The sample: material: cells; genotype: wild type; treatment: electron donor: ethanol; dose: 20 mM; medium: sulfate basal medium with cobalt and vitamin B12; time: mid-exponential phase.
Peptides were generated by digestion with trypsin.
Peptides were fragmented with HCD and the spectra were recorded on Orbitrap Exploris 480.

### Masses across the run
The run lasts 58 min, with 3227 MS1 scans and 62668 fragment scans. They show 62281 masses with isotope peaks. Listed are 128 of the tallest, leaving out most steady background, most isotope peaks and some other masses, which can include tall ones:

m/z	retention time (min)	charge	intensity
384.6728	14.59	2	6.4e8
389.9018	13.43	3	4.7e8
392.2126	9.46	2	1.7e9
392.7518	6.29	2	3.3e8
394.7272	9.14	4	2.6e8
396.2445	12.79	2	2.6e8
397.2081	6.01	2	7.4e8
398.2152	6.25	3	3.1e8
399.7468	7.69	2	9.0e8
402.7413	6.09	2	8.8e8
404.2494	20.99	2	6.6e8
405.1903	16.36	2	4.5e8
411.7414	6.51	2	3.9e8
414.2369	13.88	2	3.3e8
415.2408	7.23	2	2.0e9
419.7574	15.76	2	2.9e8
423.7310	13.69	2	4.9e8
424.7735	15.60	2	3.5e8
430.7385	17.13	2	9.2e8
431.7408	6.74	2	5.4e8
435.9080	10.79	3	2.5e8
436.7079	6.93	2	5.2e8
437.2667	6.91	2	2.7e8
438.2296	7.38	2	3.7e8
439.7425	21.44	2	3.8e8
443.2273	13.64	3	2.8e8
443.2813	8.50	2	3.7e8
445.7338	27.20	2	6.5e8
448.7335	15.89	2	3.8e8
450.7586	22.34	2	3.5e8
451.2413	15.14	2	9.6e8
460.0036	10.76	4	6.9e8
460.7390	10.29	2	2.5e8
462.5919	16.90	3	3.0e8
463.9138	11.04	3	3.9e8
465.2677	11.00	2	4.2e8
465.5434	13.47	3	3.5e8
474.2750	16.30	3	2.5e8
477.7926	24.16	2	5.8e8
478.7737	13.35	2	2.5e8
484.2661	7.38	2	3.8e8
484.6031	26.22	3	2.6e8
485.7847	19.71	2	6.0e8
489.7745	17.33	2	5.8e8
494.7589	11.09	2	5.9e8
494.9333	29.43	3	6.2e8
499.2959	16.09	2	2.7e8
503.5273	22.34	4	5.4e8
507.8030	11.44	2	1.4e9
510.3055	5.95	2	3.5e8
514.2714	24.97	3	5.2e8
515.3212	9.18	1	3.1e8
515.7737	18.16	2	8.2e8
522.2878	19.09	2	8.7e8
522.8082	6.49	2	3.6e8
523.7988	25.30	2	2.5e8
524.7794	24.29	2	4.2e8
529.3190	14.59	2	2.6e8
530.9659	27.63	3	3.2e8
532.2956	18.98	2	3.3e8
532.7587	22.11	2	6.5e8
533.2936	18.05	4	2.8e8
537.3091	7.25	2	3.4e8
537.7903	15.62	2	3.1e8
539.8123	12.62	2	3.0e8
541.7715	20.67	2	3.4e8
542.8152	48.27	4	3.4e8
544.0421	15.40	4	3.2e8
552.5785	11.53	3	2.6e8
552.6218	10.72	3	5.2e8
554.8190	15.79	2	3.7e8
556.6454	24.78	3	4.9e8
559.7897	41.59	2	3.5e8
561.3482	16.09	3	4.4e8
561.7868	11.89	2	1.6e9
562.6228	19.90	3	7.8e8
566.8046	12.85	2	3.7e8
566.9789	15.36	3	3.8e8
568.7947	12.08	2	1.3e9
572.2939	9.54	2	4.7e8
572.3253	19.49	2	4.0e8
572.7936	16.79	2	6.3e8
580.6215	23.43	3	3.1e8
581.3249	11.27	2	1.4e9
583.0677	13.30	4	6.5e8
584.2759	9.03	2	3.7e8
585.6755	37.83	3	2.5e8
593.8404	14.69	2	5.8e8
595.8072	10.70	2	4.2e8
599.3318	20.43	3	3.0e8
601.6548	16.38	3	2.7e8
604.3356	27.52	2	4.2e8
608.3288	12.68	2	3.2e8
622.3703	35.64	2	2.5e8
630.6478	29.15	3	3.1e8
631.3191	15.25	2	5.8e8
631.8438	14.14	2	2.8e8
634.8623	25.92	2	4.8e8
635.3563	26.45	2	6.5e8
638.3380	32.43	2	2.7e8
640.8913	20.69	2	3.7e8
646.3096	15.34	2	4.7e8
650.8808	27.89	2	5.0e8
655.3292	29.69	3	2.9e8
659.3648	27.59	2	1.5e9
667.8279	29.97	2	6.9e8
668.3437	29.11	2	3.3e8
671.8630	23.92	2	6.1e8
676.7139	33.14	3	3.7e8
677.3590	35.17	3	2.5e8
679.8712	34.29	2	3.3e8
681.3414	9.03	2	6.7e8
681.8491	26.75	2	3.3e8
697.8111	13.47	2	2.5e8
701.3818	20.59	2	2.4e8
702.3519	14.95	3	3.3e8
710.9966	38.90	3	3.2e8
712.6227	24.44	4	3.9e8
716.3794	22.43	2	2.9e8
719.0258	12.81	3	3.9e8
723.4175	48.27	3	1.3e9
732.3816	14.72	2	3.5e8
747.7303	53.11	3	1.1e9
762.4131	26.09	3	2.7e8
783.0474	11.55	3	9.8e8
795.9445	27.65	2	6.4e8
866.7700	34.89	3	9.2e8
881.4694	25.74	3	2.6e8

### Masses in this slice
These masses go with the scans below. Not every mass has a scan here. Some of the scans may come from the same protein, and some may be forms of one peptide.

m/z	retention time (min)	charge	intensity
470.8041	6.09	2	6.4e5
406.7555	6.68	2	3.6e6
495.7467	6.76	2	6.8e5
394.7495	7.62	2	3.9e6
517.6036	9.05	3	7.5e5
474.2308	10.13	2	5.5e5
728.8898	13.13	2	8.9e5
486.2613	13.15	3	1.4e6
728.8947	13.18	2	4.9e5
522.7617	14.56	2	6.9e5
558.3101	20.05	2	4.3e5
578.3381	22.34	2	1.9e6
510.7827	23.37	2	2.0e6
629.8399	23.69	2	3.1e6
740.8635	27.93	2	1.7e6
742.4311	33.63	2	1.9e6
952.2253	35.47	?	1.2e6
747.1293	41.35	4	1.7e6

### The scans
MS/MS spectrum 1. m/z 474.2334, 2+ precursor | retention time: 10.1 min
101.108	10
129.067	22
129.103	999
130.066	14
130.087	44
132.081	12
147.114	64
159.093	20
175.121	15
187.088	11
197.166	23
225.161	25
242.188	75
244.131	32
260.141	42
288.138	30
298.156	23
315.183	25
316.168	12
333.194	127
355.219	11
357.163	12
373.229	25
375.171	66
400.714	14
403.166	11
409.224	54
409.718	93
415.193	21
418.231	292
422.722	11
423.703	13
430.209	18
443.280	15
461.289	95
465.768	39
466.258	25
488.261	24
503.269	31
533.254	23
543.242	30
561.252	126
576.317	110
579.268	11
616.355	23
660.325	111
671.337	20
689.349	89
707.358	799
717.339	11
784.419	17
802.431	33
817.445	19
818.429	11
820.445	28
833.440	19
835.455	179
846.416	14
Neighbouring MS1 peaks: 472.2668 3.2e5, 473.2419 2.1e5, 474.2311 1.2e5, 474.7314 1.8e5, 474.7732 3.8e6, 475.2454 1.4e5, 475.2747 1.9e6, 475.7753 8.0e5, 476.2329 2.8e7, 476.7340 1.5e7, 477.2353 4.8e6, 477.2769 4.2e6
Explained peaks:
y1	175.121
y5	660.325
y6	846.416
y6^2	423.703
b2	288.138
y6-NH3^2	415.193
a2	260.141
Imm-W	159.093
Top candidate: TWGYHQR (confidence 80%)
Likely also present: LKMDKWK, charge 2, m/z 474.77; its peaks: y1 147.114, b2 242.188, y2 333.194, b3 373.229, y3 461.289, b4 488.261, y4 576.317, b5 616.355, y5 707.358, b6 802.431, y6 835.455

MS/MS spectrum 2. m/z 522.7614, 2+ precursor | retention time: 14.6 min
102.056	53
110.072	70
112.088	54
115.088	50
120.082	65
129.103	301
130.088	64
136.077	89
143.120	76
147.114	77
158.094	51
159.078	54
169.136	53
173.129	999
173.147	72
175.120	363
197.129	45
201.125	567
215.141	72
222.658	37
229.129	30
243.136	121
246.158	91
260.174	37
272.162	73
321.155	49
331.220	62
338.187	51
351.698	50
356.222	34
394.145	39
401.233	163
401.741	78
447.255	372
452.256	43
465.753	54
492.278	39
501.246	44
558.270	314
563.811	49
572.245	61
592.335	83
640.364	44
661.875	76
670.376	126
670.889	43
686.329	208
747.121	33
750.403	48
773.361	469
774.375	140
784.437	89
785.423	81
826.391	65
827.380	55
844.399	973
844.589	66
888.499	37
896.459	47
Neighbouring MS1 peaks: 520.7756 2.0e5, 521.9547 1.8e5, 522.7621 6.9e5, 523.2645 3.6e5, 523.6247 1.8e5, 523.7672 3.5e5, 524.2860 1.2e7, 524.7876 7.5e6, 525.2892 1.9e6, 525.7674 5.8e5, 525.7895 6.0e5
Explained peaks:
y1	175.120
y2	338.187
y3	501.246
y4	558.270
y5	686.329
y6	773.361
y7	844.399
b2	201.125
b3	272.162
y1-NH3	158.094
y2-NH3	321.155
y7-H2O	826.391
y7-NH3	827.380
a2	173.129
internal AS	159.078
Imm-R-NH3	112.088
Imm-Y	136.077
Top candidate: SLASQGYYR (confidence 99%)

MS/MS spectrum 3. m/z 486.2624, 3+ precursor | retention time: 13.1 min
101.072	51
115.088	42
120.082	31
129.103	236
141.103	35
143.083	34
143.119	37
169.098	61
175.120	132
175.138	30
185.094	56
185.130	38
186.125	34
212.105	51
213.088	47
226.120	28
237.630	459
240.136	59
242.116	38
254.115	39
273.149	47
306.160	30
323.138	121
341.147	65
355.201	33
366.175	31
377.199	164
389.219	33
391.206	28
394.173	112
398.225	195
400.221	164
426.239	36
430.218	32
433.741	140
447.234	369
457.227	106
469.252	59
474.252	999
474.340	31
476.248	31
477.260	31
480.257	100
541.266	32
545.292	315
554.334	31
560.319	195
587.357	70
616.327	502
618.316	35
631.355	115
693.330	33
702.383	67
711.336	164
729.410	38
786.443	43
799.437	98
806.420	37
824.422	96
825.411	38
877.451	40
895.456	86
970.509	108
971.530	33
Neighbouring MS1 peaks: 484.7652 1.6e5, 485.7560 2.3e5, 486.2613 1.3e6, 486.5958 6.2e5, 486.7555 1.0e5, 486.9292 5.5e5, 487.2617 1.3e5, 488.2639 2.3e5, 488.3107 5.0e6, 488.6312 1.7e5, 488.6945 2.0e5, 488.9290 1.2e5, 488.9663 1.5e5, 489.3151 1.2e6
Explained peaks:
y1	175.120
y2	306.160
y3	377.199
y4	474.252
y4^2	237.630
y5	545.292
y5^2	273.149
y6	616.327
y7	729.410
y8	786.443
y10	970.509
y4-NH3	457.227
b2-H2O	212.105
b2-NH3	213.088
b3-H2O	341.147
b7-NH3	711.336
b8-NH3	824.422
b9-NH3	895.456
a1	101.072
parent-H2O^3	480.257
internal AA-CO	115.088
internal AP-CO	141.103
internal AA	143.083
internal AP	169.098
internal PS	185.094
internal LA	185.130
internal AAP	240.136
internal PSG	242.116
internal EKP	355.201
internal PSGLA	426.239
Top candidate: QTEKPSGLAAPAMR (confidence 99%)

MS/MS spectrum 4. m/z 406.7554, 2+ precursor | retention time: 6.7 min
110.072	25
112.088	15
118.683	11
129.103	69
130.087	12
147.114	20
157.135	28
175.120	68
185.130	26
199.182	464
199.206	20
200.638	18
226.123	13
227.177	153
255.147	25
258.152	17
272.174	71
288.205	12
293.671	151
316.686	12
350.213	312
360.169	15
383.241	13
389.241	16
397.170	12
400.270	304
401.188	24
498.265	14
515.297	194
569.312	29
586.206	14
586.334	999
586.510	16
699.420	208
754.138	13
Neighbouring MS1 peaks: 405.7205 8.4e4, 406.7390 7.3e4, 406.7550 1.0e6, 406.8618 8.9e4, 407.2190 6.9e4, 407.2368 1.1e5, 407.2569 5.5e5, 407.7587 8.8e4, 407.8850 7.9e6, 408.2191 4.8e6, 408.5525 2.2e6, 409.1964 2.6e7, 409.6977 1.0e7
Explained peaks:
y1	175.120
y2	272.174
y3	400.270
y4	515.297
y4^2	258.152
y5	586.334
y5^2	293.671
y6	699.420
y6^2	350.213
b2	227.177
y2-NH3	255.147
y3-NH3	383.241
y4-NH3	498.265
y5-NH3	569.312
a2	199.182
internal LA-CO	157.135
internal LA	185.130
Imm-R-NH3	112.088
Top candidate: LLADKPR (confidence 99%)

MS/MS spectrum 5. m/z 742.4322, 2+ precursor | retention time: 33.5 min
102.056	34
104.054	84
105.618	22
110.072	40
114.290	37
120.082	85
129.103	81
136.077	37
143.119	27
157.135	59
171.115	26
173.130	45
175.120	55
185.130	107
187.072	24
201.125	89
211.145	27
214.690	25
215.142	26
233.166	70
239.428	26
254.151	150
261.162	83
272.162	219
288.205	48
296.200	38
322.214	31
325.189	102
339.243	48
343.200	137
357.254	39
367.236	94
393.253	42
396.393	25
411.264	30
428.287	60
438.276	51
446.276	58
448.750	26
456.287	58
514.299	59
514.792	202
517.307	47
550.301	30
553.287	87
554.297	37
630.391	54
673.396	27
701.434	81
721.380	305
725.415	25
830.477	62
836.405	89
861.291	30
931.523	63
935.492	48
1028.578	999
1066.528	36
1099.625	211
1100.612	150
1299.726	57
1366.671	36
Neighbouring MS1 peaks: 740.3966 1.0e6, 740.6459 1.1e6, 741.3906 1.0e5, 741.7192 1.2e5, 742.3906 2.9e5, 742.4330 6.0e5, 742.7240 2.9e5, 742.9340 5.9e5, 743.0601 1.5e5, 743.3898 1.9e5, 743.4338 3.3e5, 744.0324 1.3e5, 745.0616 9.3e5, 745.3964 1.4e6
Explained peaks:
y1	175.120
y4	446.276
y5	517.307
y6	630.391
y7	701.434
y8	830.477
y9	931.523
y10	1028.578
y10^2	514.792
y11	1099.625
y11^2	550.301
y13	1299.726
b2	185.130
b3	272.162
b5	456.287
b3-H2O	254.151
b4-H2O	367.236
b5-H2O	438.276
a2	157.135
a5	428.287
internal AV-CO	143.119
internal AV	171.115
internal LS-CO	173.130
internal LS	201.125
internal AAVT	343.200
Imm-E	102.056
Top candidate: ALSLAPTEALAAVTR (confidence 99%)

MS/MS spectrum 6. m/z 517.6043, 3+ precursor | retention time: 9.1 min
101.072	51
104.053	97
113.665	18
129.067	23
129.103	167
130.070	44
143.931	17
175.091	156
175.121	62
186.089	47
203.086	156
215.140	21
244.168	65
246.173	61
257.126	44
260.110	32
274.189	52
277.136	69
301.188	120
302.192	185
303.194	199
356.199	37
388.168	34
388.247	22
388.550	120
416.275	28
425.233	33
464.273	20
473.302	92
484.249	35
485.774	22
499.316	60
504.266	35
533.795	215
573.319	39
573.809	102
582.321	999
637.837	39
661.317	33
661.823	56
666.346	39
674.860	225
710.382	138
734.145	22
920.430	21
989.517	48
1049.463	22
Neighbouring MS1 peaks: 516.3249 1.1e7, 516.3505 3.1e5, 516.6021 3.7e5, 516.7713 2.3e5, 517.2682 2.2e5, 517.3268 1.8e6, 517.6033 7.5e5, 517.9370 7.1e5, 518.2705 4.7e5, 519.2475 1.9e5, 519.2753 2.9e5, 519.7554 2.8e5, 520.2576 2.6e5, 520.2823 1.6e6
Explained peaks:
y1	175.121
y3	388.247
y11^2	533.795
y12^2	582.321
y14^2	674.860
y15^2	710.382
b2	203.086
b3	260.110
b4	388.168
y12-H2O^2	573.319
y12-NH3^2	573.809
y13-NH3^2	637.837
y14-NH3^2	666.346
b11-NH3	920.430
a2	175.091
internal AG	129.067
internal GQ	186.089
internal AGQ	257.126
Imm-Q	101.072
Imm-M	104.053
Top candidate: MAGQPPAAAAAPEGRR (confidence 90%)

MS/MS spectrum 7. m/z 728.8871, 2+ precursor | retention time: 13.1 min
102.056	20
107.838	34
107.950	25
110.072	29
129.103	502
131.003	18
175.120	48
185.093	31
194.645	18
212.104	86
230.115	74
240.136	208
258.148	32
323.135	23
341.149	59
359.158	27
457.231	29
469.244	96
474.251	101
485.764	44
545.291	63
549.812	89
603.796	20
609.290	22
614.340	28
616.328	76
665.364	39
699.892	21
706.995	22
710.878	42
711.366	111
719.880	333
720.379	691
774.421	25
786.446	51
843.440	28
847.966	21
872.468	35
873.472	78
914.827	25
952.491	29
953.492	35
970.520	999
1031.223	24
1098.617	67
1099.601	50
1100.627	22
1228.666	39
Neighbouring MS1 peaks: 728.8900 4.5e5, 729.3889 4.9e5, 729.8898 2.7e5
Same neutral mass as scan 3, at another charge and at about the same time. The peaks in common include scan 3's y1, y4, y5, y6 and y10.
Explained peaks:
y1	175.120
y4	474.251
y5	545.291
y6	616.328
y9	873.472
y10	970.520
y10^2	485.764
y11	1098.617
y11^2	549.812
y12^2	614.340
b2	230.115
b3	359.158
y4-NH3	457.231
y10-NH3	953.492
b2-H2O	212.104
b3-H2O	341.149
b4-H2O	469.244
parent-H2O^2	719.880
parent-NH3^2	720.379
internal PS	185.093
internal AAP	240.136
internal EK	258.148
Imm-E	102.056
Top candidate: QTEKPSGLAAPAMR (confidence 99%)

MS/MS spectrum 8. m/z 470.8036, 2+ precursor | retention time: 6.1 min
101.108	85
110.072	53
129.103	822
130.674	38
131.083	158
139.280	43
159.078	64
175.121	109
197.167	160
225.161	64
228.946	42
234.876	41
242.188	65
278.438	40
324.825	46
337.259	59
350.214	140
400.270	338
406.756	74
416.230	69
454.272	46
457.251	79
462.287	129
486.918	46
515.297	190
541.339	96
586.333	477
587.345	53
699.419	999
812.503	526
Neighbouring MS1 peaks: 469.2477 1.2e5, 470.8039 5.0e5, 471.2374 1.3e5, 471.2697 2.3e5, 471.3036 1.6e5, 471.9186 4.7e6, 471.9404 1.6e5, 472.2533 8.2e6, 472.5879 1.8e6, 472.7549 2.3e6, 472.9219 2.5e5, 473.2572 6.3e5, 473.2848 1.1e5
Against scan 4, this peptide measures about 128.10 Da heavier. Shared peaks include that scan's y1, y3, y4, y5, y6 and y6^2.
Explained peaks:
y1	175.121
y3	400.270
y4	515.297
y5	586.333
y6	699.419
y6^2	350.214
y7	812.503
y7^2	406.756
b2	242.188
b5	541.339
b2-NH3	225.161
b3-H2O	337.259
a1	101.108
parent-NH3^2	462.287
Top candidate: KLLADKPR (confidence 99%)

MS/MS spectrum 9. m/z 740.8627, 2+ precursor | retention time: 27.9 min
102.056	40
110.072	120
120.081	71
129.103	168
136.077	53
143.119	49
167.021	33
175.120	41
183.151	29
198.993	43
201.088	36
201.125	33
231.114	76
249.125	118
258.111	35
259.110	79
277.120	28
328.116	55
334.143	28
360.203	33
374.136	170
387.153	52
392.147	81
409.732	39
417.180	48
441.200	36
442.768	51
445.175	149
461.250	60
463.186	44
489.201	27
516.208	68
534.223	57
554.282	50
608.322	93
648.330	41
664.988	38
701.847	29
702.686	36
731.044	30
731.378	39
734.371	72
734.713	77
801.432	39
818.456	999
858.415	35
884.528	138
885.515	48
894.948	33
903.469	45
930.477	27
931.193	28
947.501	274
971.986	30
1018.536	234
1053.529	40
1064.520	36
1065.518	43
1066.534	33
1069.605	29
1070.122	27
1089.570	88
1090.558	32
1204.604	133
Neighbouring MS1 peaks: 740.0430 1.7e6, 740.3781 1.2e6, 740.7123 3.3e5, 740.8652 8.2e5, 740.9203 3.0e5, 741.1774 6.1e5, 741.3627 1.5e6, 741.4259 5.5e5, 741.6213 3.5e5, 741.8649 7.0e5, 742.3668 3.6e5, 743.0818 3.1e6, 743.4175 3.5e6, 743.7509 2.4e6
Explained peaks:
y1	175.120
y3	360.203
y4	461.250
y5	608.322
y7	818.456
y7^2	409.732
y8	947.501
y9	1018.536
y10	1089.570
y11	1204.604
b2	277.120
b3	392.147
b4	463.186
b5	534.223
y7-NH3	801.432
y8-NH3	930.477
b2-H2O	259.110
b3-H2O	374.136
b4-H2O	445.175
b5-H2O	516.208
a1	102.056
a2	249.125
internal AE	201.088
internal DAA	258.111
internal FDA	334.143
internal DAAE	387.153
Imm-F	120.081
Top candidate: EFDAAEPIFTGQR (confidence 99%)

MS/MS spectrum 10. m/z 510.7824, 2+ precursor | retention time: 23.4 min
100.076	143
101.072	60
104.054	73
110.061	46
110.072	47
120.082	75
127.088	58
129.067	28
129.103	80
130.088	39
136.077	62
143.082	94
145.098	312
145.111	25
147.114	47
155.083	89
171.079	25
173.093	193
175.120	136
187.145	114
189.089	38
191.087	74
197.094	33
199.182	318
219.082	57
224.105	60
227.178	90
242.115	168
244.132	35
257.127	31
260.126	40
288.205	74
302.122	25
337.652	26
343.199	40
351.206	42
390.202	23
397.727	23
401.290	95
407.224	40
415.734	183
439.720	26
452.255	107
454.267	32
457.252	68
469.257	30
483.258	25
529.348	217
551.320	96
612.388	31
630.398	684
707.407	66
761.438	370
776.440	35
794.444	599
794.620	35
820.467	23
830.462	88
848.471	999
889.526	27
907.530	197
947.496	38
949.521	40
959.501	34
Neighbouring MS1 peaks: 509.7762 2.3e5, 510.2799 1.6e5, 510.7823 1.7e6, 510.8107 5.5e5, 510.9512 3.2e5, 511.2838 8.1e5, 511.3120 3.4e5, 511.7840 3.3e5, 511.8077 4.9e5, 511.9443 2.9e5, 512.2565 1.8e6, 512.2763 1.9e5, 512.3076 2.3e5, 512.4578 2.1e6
Explained peaks:
y1	175.120
y2	288.205
y3	401.290
y4	529.348
y5	630.398
y6	761.438
y7	848.471
y8	949.521
b2	173.093
b3	260.126
y5-H2O	612.388
y7-H2O	830.462
y7-H2O^2	415.734
b2-H2O	155.083
b3-H2O	242.115
a2	145.098
internal TS-H2O	171.079
internal TS	189.089
internal SM-CO	191.087
internal LL-CO	199.182
internal SM	219.082
internal LL	227.178
internal TQL	343.199
Imm-Q	101.072
Imm-M	104.054
Top candidate: ATSMTQLLR (confidence 99%)

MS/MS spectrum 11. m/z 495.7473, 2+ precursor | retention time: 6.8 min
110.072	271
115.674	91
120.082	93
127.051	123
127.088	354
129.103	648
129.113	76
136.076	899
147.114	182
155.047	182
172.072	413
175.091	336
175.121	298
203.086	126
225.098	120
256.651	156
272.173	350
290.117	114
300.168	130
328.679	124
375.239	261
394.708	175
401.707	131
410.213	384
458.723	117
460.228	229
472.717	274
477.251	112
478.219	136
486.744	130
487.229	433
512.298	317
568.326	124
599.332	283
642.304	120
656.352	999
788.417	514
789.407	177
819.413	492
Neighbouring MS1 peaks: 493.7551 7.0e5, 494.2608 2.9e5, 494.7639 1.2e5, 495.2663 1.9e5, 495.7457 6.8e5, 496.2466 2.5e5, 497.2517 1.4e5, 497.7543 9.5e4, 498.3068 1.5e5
Explained peaks:
y1	175.121
y3	375.239
y4	512.298
y4^2	256.651
y5	599.332
y5^2	300.168
y6	656.352
y6^2	328.679
y7	819.413
y7^2	410.213
b2	172.072
y8-NH3^2	458.723
b2-NH3	155.047
parent-H2O^2	486.744
parent-NH3^2	487.229
internal SH	225.098
Imm-H	110.072
Imm-R	129.113
Imm-Y	136.076
Top candidate: GNYGSHSLR (confidence 90%)

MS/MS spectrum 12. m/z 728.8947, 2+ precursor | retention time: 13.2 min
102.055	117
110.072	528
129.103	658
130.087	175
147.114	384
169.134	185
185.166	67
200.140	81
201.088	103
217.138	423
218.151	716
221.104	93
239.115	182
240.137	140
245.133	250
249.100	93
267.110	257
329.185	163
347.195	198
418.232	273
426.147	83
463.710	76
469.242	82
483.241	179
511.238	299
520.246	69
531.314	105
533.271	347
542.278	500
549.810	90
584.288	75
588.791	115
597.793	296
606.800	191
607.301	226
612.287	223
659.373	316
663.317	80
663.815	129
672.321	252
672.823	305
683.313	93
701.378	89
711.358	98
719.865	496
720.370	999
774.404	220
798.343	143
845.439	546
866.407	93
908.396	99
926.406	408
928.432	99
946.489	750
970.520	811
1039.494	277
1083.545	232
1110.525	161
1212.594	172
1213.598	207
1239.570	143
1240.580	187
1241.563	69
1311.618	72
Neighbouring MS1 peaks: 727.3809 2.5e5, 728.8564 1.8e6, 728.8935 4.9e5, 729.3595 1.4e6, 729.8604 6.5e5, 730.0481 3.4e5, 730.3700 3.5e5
Explained peaks:
y10	970.520
y11^2	549.810
b4-H2O	469.242
parent-H2O^2	719.865
parent-NH3^2	720.370
Imm-E	102.055
Top candidate: QTEKPSGLAAPAMR (confidence 60%)
Likely also present: IMEHTADGALAEAK, charge 2, m/z 728.86; its peaks: y1 147.114, y2 218.151, b2 245.133, y3 347.195, y4 418.232, y5 531.314, y7 659.373, b6 683.313, y8 774.404, b7 798.343, y9 845.439, b9 926.406, y10 946.489, b10 1039.494, y11 1083.545, b11 1110.525, b12 1239.570

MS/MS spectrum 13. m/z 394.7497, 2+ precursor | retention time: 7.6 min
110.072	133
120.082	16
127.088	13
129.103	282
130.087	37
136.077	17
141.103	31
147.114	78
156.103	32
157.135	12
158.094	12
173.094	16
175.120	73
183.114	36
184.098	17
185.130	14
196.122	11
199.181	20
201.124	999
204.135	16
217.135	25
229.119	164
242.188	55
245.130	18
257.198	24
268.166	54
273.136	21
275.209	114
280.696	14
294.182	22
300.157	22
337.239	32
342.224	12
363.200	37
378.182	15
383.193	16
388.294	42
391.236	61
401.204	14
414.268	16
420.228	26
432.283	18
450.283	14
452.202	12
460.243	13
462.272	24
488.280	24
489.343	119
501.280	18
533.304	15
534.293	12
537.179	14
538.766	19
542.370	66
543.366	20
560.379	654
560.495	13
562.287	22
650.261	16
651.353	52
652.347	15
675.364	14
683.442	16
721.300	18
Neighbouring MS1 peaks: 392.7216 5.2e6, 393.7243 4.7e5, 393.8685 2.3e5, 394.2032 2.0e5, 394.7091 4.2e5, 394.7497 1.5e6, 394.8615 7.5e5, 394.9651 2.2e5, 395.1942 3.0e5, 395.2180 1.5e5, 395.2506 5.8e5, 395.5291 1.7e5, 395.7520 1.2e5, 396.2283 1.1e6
Explained peaks:
y1	147.114
y2	275.209
y3	388.294
y4	489.343
y5	560.379
y5^2	280.696
y6^2	337.239
b2	229.119
b3	300.157
b4	401.204
y1-H2O	129.103
y1-NH3	130.087
y2-H2O	257.198
y5-H2O	542.370
b4-H2O	383.193
a2	201.124
internal IA-CO	157.135
internal AT	173.094
internal IA	185.130
internal IK	242.188
Top candidate: DIATIKK (confidence 99%)

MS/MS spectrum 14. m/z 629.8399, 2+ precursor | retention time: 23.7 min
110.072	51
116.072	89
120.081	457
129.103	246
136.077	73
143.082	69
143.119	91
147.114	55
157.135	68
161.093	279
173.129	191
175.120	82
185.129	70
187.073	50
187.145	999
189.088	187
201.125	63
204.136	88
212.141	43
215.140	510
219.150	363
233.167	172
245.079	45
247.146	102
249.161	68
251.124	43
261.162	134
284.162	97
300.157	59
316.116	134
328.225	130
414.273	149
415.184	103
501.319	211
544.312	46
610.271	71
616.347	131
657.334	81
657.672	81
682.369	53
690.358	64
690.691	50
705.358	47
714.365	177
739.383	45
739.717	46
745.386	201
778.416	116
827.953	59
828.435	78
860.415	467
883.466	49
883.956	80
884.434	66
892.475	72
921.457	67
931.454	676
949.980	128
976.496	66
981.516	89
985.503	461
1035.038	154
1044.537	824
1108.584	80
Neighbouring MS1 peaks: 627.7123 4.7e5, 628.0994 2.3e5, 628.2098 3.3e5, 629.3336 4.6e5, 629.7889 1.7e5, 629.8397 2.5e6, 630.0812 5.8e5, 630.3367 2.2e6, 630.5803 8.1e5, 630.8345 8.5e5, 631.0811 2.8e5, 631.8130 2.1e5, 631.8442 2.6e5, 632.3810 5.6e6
Explained peaks:
y1	175.120
y5	501.319
y6	616.347
y7	745.386
y8	860.415
y9	931.454
y10	1044.537
b2	215.140
b3	328.225
a2	187.145
internal LA-CO	157.135
internal LA	185.129
internal AD	187.073
internal DE	245.079
internal LAD	300.157
internal ADE	316.116
Top candidate: TILADEDGGLVR (confidence 99%)

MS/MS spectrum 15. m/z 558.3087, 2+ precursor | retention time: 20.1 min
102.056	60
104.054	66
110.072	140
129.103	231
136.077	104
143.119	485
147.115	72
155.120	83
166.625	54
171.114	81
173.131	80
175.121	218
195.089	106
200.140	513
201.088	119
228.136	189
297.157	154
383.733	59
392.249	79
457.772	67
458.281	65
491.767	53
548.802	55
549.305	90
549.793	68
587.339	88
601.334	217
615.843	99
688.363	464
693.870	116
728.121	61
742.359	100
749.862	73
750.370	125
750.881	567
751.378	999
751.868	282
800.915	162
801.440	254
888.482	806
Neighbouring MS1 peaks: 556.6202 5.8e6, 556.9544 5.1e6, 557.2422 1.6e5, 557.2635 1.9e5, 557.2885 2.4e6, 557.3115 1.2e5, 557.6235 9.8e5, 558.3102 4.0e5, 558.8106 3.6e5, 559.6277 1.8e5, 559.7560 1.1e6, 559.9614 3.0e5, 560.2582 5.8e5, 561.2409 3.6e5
Explained peaks:
y1	175.121
y5	601.334
y6	688.363
y7	801.440
y8	888.482
b2	228.136
b3-H2O	297.157
a2	200.140
parent-H2O^2	549.305
parent-NH3^2	549.793
Imm-E	102.056
Top candidate: NLSISPETVR (confidence 95%)

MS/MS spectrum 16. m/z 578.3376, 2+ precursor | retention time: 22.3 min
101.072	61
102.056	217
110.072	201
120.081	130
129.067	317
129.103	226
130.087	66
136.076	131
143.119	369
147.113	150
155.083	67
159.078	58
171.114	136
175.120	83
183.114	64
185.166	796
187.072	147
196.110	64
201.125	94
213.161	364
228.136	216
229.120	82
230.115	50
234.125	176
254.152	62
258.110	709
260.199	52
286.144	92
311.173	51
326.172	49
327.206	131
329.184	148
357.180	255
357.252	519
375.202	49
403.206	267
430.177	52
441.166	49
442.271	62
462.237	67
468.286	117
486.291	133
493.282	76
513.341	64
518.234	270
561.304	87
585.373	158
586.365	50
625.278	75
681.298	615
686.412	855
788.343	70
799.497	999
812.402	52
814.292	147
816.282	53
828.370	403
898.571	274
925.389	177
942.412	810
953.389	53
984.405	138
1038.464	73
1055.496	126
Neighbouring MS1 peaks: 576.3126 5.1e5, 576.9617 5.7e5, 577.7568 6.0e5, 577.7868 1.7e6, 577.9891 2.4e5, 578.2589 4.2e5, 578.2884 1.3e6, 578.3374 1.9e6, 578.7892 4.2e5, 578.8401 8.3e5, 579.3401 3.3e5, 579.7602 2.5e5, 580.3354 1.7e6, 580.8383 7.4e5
Explained peaks:
y1	147.113
y2	260.199
y3	357.252
y4	486.291
y6	686.412
y7	799.497
y8	898.571
b2	129.067
b3	258.110
b4	357.180
y1-H2O	129.103
y1-NH3	130.087
y4-H2O	468.286
a2	101.072
a3	230.115
a4	329.184
internal GEV	286.144
internal VEP	326.172
Imm-E	102.056
Top candidate: AGEVITVEPIK (confidence 99%)
Likely also present: VLNFYDNNR, charge 2, m/z 577.79; its peaks: y1 175.120, b2 213.161, b3 327.206, y3 403.206, y4 518.234, y5 681.298, y6 828.370, y7 942.412, y8 1055.496

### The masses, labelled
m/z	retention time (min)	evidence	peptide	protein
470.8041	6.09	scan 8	KLLADKPR	Integrase (A0A4P6HQU1)
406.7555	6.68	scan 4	LLADKPR	Integrase (A0A4P6HQU1)
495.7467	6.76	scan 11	GNYGSHSLR	Integrase (A0A4P6HQU1)
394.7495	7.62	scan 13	DIATIKK	Integrase (A0A4P6HQU1)
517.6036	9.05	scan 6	MAGQPPAAAAAPEGRR	Uncharacterized protein (A0A4P6I616)
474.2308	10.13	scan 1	TWGYHQR (uncertain)	Integrase (A0A4P6HQU1), if the peptide is right
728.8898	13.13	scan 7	QTEKPSGLAAPAMR	Uncharacterized protein (A0A4P6I616)
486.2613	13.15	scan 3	QTEKPSGLAAPAMR	Uncharacterized protein (A0A4P6I616)
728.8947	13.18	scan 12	QTEKPSGLAAPAMR (uncertain)	Uncharacterized protein (A0A4P6I616), if the peptide is right
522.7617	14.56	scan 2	SLASQGYYR	Uncharacterized protein (A0A4P6I616)
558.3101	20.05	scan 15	NLSISPETVR	Uncharacterized protein (A0A4P6I616)
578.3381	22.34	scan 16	AGEVITVEPIK	Integrase (A0A4P6HQU1)
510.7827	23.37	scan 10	ATSMTQLLR	Uncharacterized protein (A0A4P6I616)
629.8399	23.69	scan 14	TILADEDGGLVR	Integrase (A0A4P6HQU1)
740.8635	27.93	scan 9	EFDAAEPIFTGQR	Integrase (A0A4P6HQU1)
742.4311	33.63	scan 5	ALSLAPTEALAAVTR	Uncharacterized protein (A0A4P6I616)
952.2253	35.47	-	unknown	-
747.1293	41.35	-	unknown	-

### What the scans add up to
- Scans 2, 3, 5, 6, 7, 10 and 15: 6 peptides of Uncharacterized protein (C3Y92_19950, A0A4P6I616, Solidesulfovibrio carbinolicus). These scans cover residues 2-10, 17-32, 139-152, 220-234, 280-289 and 356-364 of its 437 residues. Scan 12 may belong here too.
- Scans 4, 8, 9, 11, 13, 14 and 16: 7 peptides of Integrase (C3Y92_20620, A0A4P6HQU1, Solidesulfovibrio carbinolicus). These scans cover residues 13-23, 27-40, 68-79, 107-119 and 142-150 of its 199 residues. Scan 1 may belong here too.